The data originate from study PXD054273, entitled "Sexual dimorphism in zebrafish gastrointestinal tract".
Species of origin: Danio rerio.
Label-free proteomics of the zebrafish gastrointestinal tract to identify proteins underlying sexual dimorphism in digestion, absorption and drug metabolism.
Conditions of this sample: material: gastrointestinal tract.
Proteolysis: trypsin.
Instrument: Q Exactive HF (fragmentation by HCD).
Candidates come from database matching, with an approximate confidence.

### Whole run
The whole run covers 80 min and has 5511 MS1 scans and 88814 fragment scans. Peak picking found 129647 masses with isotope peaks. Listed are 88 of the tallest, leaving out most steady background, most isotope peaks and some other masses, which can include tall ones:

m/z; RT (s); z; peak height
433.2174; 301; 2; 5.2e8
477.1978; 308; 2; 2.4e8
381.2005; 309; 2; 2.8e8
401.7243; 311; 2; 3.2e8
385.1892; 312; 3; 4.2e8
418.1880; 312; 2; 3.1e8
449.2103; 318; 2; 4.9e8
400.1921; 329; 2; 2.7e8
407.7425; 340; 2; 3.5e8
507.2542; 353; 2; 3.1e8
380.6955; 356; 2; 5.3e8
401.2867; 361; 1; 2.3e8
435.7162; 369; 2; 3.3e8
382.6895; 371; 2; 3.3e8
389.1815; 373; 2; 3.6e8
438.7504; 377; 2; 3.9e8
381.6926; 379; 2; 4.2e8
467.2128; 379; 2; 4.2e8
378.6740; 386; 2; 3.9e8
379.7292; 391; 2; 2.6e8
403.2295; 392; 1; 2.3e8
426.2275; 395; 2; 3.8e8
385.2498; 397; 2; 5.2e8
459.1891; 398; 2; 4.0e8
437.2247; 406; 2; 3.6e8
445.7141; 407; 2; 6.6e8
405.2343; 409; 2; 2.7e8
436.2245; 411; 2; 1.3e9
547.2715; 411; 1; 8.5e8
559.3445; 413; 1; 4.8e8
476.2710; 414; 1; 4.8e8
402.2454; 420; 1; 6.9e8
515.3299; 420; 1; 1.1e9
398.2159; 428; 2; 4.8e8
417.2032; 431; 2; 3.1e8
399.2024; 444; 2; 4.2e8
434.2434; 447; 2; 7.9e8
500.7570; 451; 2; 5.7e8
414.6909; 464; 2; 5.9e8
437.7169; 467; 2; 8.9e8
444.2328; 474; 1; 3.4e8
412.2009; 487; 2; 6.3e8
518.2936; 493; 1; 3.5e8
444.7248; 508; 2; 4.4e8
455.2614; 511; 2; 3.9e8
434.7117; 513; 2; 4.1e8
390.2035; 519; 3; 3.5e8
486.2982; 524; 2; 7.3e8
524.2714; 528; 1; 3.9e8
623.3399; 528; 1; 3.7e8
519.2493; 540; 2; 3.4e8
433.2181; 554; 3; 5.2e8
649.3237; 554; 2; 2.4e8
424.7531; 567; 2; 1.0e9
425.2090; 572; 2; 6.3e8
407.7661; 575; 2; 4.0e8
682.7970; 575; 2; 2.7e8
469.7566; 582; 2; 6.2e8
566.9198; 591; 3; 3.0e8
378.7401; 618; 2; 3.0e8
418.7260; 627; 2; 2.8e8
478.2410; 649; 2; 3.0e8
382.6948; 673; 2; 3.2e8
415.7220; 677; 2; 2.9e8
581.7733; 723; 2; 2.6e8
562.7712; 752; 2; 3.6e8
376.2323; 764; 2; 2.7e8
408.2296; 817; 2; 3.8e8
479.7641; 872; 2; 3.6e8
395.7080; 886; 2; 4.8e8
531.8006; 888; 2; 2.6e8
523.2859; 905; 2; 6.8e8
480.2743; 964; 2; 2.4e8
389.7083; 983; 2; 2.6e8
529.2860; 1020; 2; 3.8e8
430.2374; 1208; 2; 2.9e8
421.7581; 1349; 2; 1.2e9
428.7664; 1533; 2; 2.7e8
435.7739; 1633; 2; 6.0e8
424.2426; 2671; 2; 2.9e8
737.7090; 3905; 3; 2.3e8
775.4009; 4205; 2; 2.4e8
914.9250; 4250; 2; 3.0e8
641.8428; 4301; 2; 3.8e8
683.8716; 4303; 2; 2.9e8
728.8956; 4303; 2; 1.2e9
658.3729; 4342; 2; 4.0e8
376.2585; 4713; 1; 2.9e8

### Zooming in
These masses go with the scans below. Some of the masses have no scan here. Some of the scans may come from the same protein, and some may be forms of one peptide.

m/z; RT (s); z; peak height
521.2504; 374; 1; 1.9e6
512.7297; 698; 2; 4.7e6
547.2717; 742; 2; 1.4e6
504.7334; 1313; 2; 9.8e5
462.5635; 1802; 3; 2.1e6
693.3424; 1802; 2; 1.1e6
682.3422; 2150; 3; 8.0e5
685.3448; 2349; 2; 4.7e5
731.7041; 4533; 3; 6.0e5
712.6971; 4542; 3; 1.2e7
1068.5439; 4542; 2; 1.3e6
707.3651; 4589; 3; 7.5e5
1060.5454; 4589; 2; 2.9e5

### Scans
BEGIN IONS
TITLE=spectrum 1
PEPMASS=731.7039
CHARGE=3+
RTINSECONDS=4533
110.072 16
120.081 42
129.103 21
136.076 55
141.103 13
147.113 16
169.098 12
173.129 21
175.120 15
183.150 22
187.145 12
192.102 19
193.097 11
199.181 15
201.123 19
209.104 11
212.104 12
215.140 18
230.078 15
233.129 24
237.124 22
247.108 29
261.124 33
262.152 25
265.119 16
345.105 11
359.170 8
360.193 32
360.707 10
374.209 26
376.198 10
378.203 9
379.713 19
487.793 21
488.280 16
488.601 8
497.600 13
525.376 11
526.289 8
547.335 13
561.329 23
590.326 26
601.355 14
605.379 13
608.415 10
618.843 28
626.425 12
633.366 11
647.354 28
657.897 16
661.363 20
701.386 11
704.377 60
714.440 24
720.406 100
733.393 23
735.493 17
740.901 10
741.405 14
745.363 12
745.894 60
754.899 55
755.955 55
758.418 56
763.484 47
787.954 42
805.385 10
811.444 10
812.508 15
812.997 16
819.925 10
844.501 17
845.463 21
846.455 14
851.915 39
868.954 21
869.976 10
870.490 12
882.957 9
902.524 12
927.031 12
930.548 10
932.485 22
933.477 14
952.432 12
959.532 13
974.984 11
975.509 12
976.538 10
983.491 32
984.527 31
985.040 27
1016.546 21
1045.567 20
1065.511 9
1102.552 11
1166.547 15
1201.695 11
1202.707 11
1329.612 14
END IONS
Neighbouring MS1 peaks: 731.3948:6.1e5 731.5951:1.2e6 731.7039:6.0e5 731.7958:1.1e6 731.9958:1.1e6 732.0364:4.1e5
Proposed peptide: YTLLPYLYTLM[Oxidation]YEAH[Carbamidomethyl]TK
Confidence: tentative, 55%
Also possible: YTLLPYLYTLM[Oxidation]YE[Carbamidomethyl]AHTK [speculative, 20%]; something unlisted [speculative, 25%]
Protein: Sucrase-isomaltase, intestinal (si, A0AC58HWA7), if the peptide is right
Peak annotations under the best match:
- imm. H, 110.07
- y1-H2O, 129.10
- imm. Y, 136.08
- y1, 147.11
- a2, 237.12
- b2-H2O, 247.11
- b2, 265.12
- b3-H2O, 360.19
- b3, 378.20
- b6-H2O, 733.39
- y6, 805.39
- y13++, 851.92
- y7, 952.43
- y8, 1065.51
- y9-CH4SO, 1102.55
- y9, 1166.55
- y10, 1329.61

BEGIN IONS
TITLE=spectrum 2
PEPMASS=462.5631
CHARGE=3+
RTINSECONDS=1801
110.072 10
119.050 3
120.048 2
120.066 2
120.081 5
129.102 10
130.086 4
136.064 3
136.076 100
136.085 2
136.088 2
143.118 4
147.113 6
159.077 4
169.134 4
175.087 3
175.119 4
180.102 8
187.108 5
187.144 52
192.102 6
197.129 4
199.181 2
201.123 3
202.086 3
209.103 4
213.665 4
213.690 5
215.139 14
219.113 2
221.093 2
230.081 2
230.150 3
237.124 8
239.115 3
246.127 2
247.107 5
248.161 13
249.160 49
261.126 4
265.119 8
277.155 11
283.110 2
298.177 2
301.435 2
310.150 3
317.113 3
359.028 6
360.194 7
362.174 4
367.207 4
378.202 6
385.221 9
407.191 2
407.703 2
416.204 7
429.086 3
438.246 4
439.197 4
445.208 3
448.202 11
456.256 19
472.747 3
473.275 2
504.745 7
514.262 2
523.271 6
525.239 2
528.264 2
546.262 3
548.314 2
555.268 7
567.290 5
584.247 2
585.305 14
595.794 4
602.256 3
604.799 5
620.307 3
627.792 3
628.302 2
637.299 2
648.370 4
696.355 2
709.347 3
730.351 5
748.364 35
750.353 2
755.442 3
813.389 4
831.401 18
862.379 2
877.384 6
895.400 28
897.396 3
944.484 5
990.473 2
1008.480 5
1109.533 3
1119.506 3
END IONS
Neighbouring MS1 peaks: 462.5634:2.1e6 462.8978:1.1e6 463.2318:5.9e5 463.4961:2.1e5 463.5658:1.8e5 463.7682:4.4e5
Proposed peptide: LYTLM[Oxidation]YEAHTK
Confidence: firm, 99%
Protein: Sucrase-isomaltase, intestinal (si, A0AC58HWA7)
Peak annotations:
- imm. H, 110.07
- y1-H2O, 129.10
- y1-NH3, 130.09
- imm. Y, 136.08
- y1, 147.11
- int. TL-CO, 187.14
- int. TL-H2O, 197.13
- int. AH, 209.10
- int. TL, 215.14
- y2-H2O, 230.15
- int. YT-CO, 237.12
- int. HT, 239.12
- int. YT-H2O, 247.11
- y2, 248.16
- a2, 249.16
- int. LM[Oxidation], 261.13
- int. YT, 265.12
- b2, 277.16
- int. AHT, 310.15
- b3-H2O, 360.19
- int. TLM[Oxidation], 362.17
- y3-H2O, 367.21
- b3, 378.20
- y3, 385.22
- y7-CH4SO++, 416.20
- y4-H2O, 438.25
- y7-H2O++, 439.20
- y7++, 448.20
- y4, 456.26
- y8-CH4SO++, 472.75
- b4-H2O, 473.28
- y8++, 504.75
- y9-CH4SO++, 523.27
- int. YTLM[Oxidation], 525.24
- y9-H2O++, 546.26
- y9++, 555.27
- y5-H2O, 567.29
- y5, 585.31
- b5-H2O, 620.31
- y10-H2O++, 627.79
- y6-H2O, 730.35
- y6, 748.36
- y7-CH4SO, 831.40
- y7-H2O, 877.38
- y7, 895.40
- y8-CH4SO, 944.48
- y8-H2O, 990.47
- y8, 1008.48
- y9, 1109.53

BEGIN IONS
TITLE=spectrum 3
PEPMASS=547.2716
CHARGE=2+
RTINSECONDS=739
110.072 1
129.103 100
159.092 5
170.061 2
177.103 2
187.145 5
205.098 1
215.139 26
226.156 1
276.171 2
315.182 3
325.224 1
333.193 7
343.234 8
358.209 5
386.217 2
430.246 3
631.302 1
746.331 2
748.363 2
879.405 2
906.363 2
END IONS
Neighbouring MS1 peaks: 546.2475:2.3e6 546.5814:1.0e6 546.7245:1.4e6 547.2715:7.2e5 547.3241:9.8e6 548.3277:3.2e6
Proposed peptide: TLMYEAHTK
Confidence: fair, 70%
Also possible: something unlisted [speculative, 30%]
Protein: Sucrase-isomaltase, intestinal (si, A0AC58HWA7), if the peptide is right
Peak annotations:
- imm. H, 110.07
- y1-H2O, 129.10
- a2, 187.15
- b2, 215.14
- y6, 748.36
- y7, 879.41

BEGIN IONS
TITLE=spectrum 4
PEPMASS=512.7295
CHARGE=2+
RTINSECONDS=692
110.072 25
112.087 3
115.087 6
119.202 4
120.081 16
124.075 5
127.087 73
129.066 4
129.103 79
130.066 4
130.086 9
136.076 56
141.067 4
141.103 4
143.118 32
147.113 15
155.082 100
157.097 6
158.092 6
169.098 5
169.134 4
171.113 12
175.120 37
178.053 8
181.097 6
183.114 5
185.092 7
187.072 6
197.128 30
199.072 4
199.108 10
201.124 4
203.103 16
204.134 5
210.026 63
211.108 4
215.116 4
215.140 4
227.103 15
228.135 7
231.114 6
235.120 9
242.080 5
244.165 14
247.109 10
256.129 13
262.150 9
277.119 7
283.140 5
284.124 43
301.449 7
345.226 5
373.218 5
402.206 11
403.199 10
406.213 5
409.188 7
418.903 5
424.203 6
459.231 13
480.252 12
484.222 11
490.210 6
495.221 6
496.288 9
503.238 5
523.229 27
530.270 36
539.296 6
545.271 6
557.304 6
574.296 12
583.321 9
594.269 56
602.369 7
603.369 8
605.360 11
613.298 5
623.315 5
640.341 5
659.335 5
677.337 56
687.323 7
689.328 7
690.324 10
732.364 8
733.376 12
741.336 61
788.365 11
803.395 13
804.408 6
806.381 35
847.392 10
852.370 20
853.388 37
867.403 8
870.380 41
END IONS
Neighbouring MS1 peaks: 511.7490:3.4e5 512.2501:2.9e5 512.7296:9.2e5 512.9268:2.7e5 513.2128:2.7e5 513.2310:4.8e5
Proposed peptide: GPEFANM[Oxidation]SR
Confidence: firm, 99%
Protein: Sucrase-isomaltase, intestinal (si, A0AC58HWA7)
Peak annotations:
- imm. R-NH3, 112.09
- imm. F, 120.08
- a2, 127.09
- b2, 155.08
- y1-NH3, 158.09
- y1, 175.12
- a3, 256.13
- y2, 262.15
- b3, 284.12
- y3, 409.19
- y4-CH4SO, 459.23
- y8++, 484.22
- y4, 523.23
- y5-CH4SO, 530.27
- y5, 594.27
- y6-CH4SO, 677.34
- y6, 741.34
- y7-CH4SO, 806.38
- y7-H2O, 852.37
- y7, 870.38

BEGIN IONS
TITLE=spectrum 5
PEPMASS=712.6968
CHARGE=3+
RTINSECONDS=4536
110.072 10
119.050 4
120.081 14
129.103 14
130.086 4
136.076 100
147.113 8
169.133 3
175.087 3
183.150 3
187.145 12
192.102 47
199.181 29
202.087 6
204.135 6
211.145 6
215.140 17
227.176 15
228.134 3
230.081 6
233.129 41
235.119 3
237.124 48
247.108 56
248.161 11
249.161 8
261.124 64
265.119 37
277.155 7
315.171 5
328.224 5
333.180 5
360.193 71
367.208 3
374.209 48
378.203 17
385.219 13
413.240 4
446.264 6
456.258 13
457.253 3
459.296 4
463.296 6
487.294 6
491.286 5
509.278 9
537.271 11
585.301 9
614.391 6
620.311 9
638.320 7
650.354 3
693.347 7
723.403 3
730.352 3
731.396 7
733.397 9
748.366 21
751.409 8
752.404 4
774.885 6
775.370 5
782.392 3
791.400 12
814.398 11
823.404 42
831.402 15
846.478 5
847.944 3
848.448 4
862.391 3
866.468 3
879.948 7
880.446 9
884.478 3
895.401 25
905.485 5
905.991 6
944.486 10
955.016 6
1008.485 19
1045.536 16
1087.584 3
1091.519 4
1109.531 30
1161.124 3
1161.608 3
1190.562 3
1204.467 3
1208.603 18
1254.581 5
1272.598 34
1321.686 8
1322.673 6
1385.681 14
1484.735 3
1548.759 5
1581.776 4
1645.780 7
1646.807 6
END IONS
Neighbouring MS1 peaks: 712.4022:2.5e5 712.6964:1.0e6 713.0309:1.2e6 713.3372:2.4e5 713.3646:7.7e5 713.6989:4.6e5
Against scan 2, this peptide measures about 750.40 Da heavier. The peaks in common include scan 2's y2, y3, y4, y5, y6, y7, y8 and y9. Moved by the same mass, divided by the ion's charge: that scan's y7++ to 823.40 (y13++ here), y8++ to 879.95 (y14++ here).
Proposed peptide: YTLLPYLYTLM[Oxidation]YEAHTK
Confidence: firm, 99%
Protein: Sucrase-isomaltase, intestinal (si, A0AC58HWA7)
Peak annotations:
- imm. H, 110.07
- y1-H2O, 129.10
- y1-NH3, 130.09
- imm. Y, 136.08
- y1, 147.11
- int. LP-CO, 183.15
- int. TL-CO, 187.15
- int. LL-CO, 199.18
- int. LP, 211.15
- int. TL, 215.14
- int. LL, 227.18
- int. PY-CO, 233.13
- a2, 237.12
- b2-H2O, 247.11
- y2, 248.16
- int. YL-CO, 249.16
- int. PY, 261.12
- b2, 265.12
- int. YL, 277.16
- int. TLL, 328.22
- b3-H2O, 360.19
- y3-H2O, 367.21
- int. LPY, 374.21
- b3, 378.20
- y3, 385.22
- y4, 456.26
- a4, 463.30
- int. LLPY, 487.29
- b4, 491.29
- int. PYLY, 537.27
- y5, 585.30
- int. PYLYT, 638.32
- y11++, 693.35
- y6-H2O, 730.35
- b6-H2O, 733.40
- y6, 748.37
- b6, 751.41
- y12++, 774.89
- y13-CH4SO++, 791.40
- y13-H2O++, 814.40
- y13++, 823.40
- y7-CH4SO, 831.40
- b7-H2O, 846.48
- y14-CH4SO++, 847.94
- y14-CH4SO++ isotope, 848.45
- y14++, 879.95
- y14++ isotope, 880.45
- y7, 895.40
- y8-CH4SO, 944.49
- y8, 1008.49
- y9-CH4SO, 1045.54
- y9-H2O, 1091.52
- y9, 1109.53
- y10-CH4SO, 1208.60
- y10-H2O, 1254.58
- y10, 1272.60
- y11-CH4SO, 1321.69
- y11, 1385.68
- y12, 1548.76
- y13, 1645.78

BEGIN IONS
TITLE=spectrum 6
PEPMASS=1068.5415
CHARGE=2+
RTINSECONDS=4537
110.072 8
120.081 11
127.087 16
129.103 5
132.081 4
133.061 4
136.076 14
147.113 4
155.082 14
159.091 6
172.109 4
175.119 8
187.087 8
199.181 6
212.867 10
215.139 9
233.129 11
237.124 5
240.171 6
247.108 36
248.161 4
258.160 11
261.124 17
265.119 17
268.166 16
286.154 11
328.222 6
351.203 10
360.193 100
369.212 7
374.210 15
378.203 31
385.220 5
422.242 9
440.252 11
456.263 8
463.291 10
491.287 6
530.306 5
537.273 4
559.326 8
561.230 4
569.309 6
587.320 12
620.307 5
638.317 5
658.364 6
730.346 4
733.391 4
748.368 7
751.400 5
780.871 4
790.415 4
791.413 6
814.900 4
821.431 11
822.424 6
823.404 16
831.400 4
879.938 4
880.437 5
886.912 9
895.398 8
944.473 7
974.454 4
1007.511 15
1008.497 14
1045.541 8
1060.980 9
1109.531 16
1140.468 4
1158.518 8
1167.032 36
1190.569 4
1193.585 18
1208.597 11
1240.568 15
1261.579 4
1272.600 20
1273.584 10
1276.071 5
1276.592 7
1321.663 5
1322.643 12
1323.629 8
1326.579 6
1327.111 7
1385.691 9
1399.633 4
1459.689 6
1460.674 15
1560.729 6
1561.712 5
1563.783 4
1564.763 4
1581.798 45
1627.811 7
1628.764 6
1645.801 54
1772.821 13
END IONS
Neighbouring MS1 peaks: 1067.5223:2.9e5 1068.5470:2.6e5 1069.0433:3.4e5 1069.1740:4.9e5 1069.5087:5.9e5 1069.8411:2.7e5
Same neutral mass as scan 5, in a different charge state and at about the same time. The peaks in common include scan 5's y7, y8, y9, y10, y11, y13, y13++ and y14++.
Proposed peptide: YTLLPYLYTLM[Oxidation]YEAHTK
Confidence: firm, 99%
Protein: Sucrase-isomaltase, intestinal (si, A0AC58HWA7)
Peak annotations:
- imm. H, 110.07
- y1-H2O, 129.10
- imm. Y, 136.08
- y1, 147.11
- a2, 237.12
- b2-H2O, 247.11
- y2, 248.16
- b2, 265.12
- int. TLL, 328.22
- b3-H2O, 360.19
- int. LPY, 374.21
- b3, 378.20
- y3, 385.22
- y4, 456.26
- a4, 463.29
- b4, 491.29
- int. PYLY, 537.27
- int. PYLYT, 638.32
- y6-H2O, 730.35
- b6-H2O, 733.39
- y6, 748.37
- b6, 751.40
- y13-NH3++, 814.90
- y13++, 823.40
- y7-CH4SO, 831.40
- y14++, 879.94
- y14++ isotope, 880.44
- y7, 895.40
- y8, 1008.50
- y9, 1109.53
- y10-CH4SO, 1208.60
- y10, 1272.60
- y11, 1385.69
- y13-CH4SO, 1581.80
- y13-H2O, 1627.81
- y13-NH3, 1628.76
- y13, 1645.80
Another precursor seems to contribute: VWPGLTAFPDFSNPDTHEWWYQNLQR (3+, m/z 1068.84): y1 175.12, b2 286.15, y4 530.31, y5 658.36, y6 821.43, y7 1007.51, y8 1193.59, y10 1459.69, y11 1560.73, y13 1772.82

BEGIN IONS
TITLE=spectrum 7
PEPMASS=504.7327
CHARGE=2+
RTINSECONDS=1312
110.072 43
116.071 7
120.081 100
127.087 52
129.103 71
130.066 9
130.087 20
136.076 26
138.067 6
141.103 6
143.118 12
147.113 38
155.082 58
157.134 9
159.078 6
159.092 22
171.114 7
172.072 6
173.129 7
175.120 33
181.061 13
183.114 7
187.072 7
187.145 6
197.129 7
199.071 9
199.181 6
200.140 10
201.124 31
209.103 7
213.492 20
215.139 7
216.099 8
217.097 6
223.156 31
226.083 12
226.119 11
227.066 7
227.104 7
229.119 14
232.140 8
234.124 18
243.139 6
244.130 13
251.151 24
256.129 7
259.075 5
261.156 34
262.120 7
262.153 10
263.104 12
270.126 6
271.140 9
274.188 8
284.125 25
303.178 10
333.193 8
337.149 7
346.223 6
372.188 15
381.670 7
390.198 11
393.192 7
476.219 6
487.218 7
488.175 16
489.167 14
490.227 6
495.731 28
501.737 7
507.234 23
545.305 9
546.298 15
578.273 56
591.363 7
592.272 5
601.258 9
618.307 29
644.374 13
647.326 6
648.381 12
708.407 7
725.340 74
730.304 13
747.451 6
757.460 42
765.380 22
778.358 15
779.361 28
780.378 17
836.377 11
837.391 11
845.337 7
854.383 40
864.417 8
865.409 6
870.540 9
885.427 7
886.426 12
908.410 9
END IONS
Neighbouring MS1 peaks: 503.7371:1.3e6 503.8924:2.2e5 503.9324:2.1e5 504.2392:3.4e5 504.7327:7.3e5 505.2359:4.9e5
Relative to scan 4, this peptide measures about 15.99 Da lighter. Recurring here: scan 4's b2, b3, y1 and y2. Moved by the same mass: that scan's y3 to 393.19, y4 to 507.23, y5 to 578.27, y6 to 725.34, y7 to 854.38.
Proposed peptide: GPEFANMSR
Confidence: firm, 99%
Protein: Sucrase-isomaltase, intestinal (si, A0AC58HWA7)
Peak annotations:
- imm. F, 120.08
- a2, 127.09
- b2, 155.08
- y1, 175.12
- a3, 256.13
- y2, 262.15
- b3, 284.13
- y3, 393.19
- y8++, 476.22
- precursor-H2O++, 495.73
- y4, 507.23
- y5, 578.27
- y6, 725.34
- y7-H2O, 836.38
- y7, 854.38

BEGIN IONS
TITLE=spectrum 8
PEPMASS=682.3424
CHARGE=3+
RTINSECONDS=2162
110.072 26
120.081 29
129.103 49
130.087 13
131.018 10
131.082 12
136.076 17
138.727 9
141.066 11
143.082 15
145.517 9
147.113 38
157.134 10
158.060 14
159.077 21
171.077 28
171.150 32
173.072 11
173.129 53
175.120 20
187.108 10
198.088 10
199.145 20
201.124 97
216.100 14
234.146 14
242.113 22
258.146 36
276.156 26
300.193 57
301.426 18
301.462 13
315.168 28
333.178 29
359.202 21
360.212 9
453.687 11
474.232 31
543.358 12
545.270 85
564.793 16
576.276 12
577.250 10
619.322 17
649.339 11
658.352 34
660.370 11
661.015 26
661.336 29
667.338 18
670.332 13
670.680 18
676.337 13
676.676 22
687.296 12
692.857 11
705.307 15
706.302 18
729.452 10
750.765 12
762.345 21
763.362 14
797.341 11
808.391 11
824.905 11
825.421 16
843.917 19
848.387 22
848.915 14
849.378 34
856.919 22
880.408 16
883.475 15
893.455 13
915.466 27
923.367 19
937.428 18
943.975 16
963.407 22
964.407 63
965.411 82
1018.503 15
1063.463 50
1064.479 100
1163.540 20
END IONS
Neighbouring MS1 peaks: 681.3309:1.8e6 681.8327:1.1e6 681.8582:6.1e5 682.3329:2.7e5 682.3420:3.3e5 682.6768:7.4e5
Proposed peptide: GTTVVRPM[Oxidation]LHEFVNDE[Carbamidomethyl]K
Confidence: tentative, 55%
Also possible: GTTVVRPM[Oxidation]LHEFVND[Carbamidomethyl]EK [speculative, 15%]; something unlisted [speculative, 30%]
Protein: Sucrase-isomaltase, intestinal (si, A0AC58HWA7), if the peptide is right
Peak annotations under the best match:
- imm. H, 110.07
- imm. F, 120.08
- y1-H2O, 129.10
- y1-NH3, 130.09
- a2, 131.08
- b2-H2O, 141.07
- y1, 147.11
- b2, 159.08
- b3-H2O, 242.11
- y2-H2O, 315.17
- y2, 333.18
- b11++, 619.32
- precursor-CH4SO+++, 661.02
- precursor-H2O+++, 676.34
- precursor-NH3+++, 676.68
- b12++, 692.86
- y6, 808.39
- y13++, 843.92
- b15++, 856.92
- y14++, 893.46
- y7, 937.43
- y15++, 943.98

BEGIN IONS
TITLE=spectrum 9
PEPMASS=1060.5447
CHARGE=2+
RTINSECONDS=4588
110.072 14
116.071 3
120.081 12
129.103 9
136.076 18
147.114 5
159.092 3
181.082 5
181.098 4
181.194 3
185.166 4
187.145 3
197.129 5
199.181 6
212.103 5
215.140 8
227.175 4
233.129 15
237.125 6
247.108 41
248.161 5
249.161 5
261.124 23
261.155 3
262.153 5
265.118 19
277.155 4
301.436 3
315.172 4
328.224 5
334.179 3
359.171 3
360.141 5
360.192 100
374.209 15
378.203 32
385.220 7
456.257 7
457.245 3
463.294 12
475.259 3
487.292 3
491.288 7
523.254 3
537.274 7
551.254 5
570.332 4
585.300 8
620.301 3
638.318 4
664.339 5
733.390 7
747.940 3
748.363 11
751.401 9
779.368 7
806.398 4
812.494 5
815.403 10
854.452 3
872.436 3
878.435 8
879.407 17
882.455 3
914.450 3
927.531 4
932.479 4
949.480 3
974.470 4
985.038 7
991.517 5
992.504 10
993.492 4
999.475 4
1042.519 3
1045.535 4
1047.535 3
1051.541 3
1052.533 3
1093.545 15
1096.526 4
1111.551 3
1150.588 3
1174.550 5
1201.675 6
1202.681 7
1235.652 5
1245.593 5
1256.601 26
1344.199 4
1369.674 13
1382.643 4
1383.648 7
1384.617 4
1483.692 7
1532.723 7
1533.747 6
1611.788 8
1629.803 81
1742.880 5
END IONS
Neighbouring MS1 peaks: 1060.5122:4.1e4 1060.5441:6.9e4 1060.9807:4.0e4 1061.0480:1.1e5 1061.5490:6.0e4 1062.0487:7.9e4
Relative to scan 6, this peptide measures about 15.99 Da lighter. Shared peaks include that scan's b3, b4, b6, y1, y2, y3, y4 and y6. Moved by the same mass: scan 6's y7 to 879.41, y9 to 1093.55, y10 to 1256.60, y11 to 1369.67, y13 to 1629.80.
Proposed peptide: YTLLPYLYTLMYEAHTK
Confidence: firm, 99%
Protein: Sucrase-isomaltase, intestinal (si, A0AC58HWA7)
Peak annotations:
- imm. H, 110.07
- y1-H2O, 129.10
- imm. Y, 136.08
- y1, 147.11
- int. TL-CO, 187.15
- int. TL-H2O, 197.13
- int. LL-CO, 199.18
- int. TL, 215.14
- int. LL, 227.18
- int. PY-CO, 233.13
- a2, 237.13
- b2-H2O, 247.11
- y2, 248.16
- int. YL-CO, 249.16
- int. PY, 261.12
- b2, 265.12
- int. YL, 277.16
- int. TLL, 328.22
- b3-H2O, 360.19
- int. LPY, 374.21
- b3, 378.20
- y3, 385.22
- y4, 456.26
- a4, 463.29
- int. LLPY, 487.29
- b4, 491.29
- int. PYLY, 537.27
- b5-H2O, 570.33
- y5, 585.30
- int. PYLYT, 638.32
- b6-H2O, 733.39
- y6, 748.36
- b6, 751.40
- y13-H2O++, 806.40
- y13++, 815.40
- y7, 879.41
- y8-H2O, 974.47
- precursor-H2O++, 1051.54
- y9, 1093.55
- y10, 1256.60
- y11, 1369.67
- y13-H2O, 1611.79
- y13, 1629.80
- y14, 1742.88

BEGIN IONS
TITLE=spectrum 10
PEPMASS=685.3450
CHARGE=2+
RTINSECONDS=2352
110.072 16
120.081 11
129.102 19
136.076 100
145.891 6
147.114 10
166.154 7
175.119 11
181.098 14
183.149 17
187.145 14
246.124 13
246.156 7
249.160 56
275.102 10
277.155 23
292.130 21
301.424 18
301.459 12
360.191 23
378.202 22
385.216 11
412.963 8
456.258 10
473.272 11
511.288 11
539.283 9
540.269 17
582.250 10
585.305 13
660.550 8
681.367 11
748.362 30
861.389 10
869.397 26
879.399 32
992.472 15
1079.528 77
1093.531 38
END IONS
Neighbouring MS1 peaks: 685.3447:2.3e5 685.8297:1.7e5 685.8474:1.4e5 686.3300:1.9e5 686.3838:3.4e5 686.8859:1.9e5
Relative to scan 2, this peptide measures about 15.99 Da lighter. Shared peaks include that scan's b2, b3, y1, y3, y4, y5 and y6. Moved by the same mass: that scan's y7 to 879.40, y8 to 992.47, y9 to 1093.53.
Proposed peptide: LYTLMYEAHTK
Confidence: firm, 99%
Protein: Sucrase-isomaltase, intestinal (si, A0AC58HWA7)
Peak annotations:
- imm. H, 110.07
- y1-H2O, 129.10
- imm. Y, 136.08
- y1, 147.11
- a2, 249.16
- b2, 277.16
- b3-H2O, 360.19
- b3, 378.20
- y3, 385.22
- y4, 456.26
- b4-H2O, 473.27
- y5, 585.31
- y6, 748.36
- y7-H2O, 861.39
- y7, 879.40
- y8, 992.47
- y9, 1093.53

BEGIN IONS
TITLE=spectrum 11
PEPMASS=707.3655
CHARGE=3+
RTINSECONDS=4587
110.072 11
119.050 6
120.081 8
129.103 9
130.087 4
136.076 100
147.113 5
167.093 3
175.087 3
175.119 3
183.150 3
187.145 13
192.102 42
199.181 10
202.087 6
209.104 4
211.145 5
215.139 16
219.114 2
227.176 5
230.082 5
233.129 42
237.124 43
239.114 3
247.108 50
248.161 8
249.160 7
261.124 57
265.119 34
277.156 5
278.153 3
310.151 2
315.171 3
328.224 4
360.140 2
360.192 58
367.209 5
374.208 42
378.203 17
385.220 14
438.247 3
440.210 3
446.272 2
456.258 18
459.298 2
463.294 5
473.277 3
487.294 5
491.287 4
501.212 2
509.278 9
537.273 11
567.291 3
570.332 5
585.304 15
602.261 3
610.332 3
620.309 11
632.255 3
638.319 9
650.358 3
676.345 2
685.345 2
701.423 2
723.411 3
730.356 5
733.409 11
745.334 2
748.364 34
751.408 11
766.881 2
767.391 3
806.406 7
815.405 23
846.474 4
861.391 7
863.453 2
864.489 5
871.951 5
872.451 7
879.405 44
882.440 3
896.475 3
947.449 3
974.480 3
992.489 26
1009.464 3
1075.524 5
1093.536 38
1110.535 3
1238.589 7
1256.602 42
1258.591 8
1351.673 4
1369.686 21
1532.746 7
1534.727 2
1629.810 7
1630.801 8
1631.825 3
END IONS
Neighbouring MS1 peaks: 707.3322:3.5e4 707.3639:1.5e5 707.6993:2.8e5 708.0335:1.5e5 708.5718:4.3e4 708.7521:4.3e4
Same neutral mass as scan 9, at another charge and at about the same time. Recurring here: scan 9's y5, y6, y7, y9, y10, y11, y13 and y13++.
Proposed peptide: YTLLPYLYTLMYEAHTK
Confidence: firm, 99%
Protein: Sucrase-isomaltase, intestinal (si, A0AC58HWA7)
Peak annotations:
- imm. H, 110.07
- y1-H2O, 129.10
- y1-NH3, 130.09
- imm. Y, 136.08
- y1, 147.11
- int. LP-CO, 183.15
- int. TL-CO, 187.15
- int. LL-CO, 199.18
- int. AH, 209.10
- int. LP, 211.15
- int. TL, 215.14
- int. LL, 227.18
- int. PY-CO, 233.13
- a2, 237.12
- int. HT, 239.11
- b2-H2O, 247.11
- y2, 248.16
- int. YL-CO, 249.16
- int. PY, 261.12
- b2, 265.12
- int. YL, 277.16
- int. AHT, 310.15
- int. TLL, 328.22
- b3-H2O, 360.19
- y3-H2O, 367.21
- int. LPY, 374.21
- b3, 378.20
- y3, 385.22
- y4-H2O, 438.25
- y7++, 440.21
- y4, 456.26
- a4, 463.29
- b4-H2O, 473.28
- int. LLPY, 487.29
- b4, 491.29
- int. YEAH, 501.21
- int. PYLY, 537.27
- y5-H2O, 567.29
- b5-H2O, 570.33
- y5, 585.30
- int. PYLYT, 638.32
- y11-H2O++, 676.35
- y11++, 685.35
- a6, 723.41
- y6-H2O, 730.36
- y6, 748.36
- b6, 751.41
- y12++, 766.88
- y13-H2O++, 806.41
- y13++, 815.41
- b7-H2O, 846.47
- y7-H2O, 861.39
- b7, 864.49
- y14++, 871.95
- y14++ isotope, 872.45
- y7, 879.41
- y8-H2O, 974.48
- y8, 992.49
- y9-H2O, 1075.52
- y9, 1093.54
- y10-H2O, 1238.59
- y10, 1256.60
- y11-H2O, 1351.67
- y11, 1369.69
- y12, 1532.75
- y13, 1629.81
- y13 isotope, 1630.80

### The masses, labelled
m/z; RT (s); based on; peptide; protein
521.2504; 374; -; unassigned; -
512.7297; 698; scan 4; GPEFANM[Oxidation]SR; Sucrase-isomaltase, intestinal (A0AC58HWA7)
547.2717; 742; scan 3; TLMYEAHTK (uncertain); Sucrase-isomaltase, intestinal (A0AC58HWA7), if the peptide is right
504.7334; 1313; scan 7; GPEFANMSR; Sucrase-isomaltase, intestinal (A0AC58HWA7)
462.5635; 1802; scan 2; LYTLM[Oxidation]YEAHTK; Sucrase-isomaltase, intestinal (A0AC58HWA7)
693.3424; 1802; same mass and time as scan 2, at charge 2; LYTLM[Oxidation]YEAHTK; Sucrase-isomaltase, intestinal (A0AC58HWA7)
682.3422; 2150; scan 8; GTTVVRPM[Oxidation]LHEFVNDE[Carbamidomethyl]K (uncertain); Sucrase-isomaltase, intestinal (A0AC58HWA7), if the peptide is right
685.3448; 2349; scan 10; LYTLMYEAHTK; Sucrase-isomaltase, intestinal (A0AC58HWA7)
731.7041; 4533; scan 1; YTLLPYLYTLM[Oxidation]YEAH[Carbamidomethyl]TK (uncertain); Sucrase-isomaltase, intestinal (A0AC58HWA7), if the peptide is right
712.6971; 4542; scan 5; YTLLPYLYTLM[Oxidation]YEAHTK; Sucrase-isomaltase, intestinal (A0AC58HWA7)
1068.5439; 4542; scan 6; YTLLPYLYTLM[Oxidation]YEAHTK; Sucrase-isomaltase, intestinal (A0AC58HWA7)
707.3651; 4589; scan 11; YTLLPYLYTLMYEAHTK; Sucrase-isomaltase, intestinal (A0AC58HWA7)
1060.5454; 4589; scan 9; YTLLPYLYTLMYEAHTK; Sucrase-isomaltase, intestinal (A0AC58HWA7)

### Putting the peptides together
- Scans 2, 4, 5, 6, 7, 9, 10 and 11: 3 peptides of Sucrase-isomaltase, intestinal (si, A0AC58HWA7). These scans cover residues 1555-1563 and 1570-1586 of its 1809 residues. Scans 1, 3 and 8 may belong here too.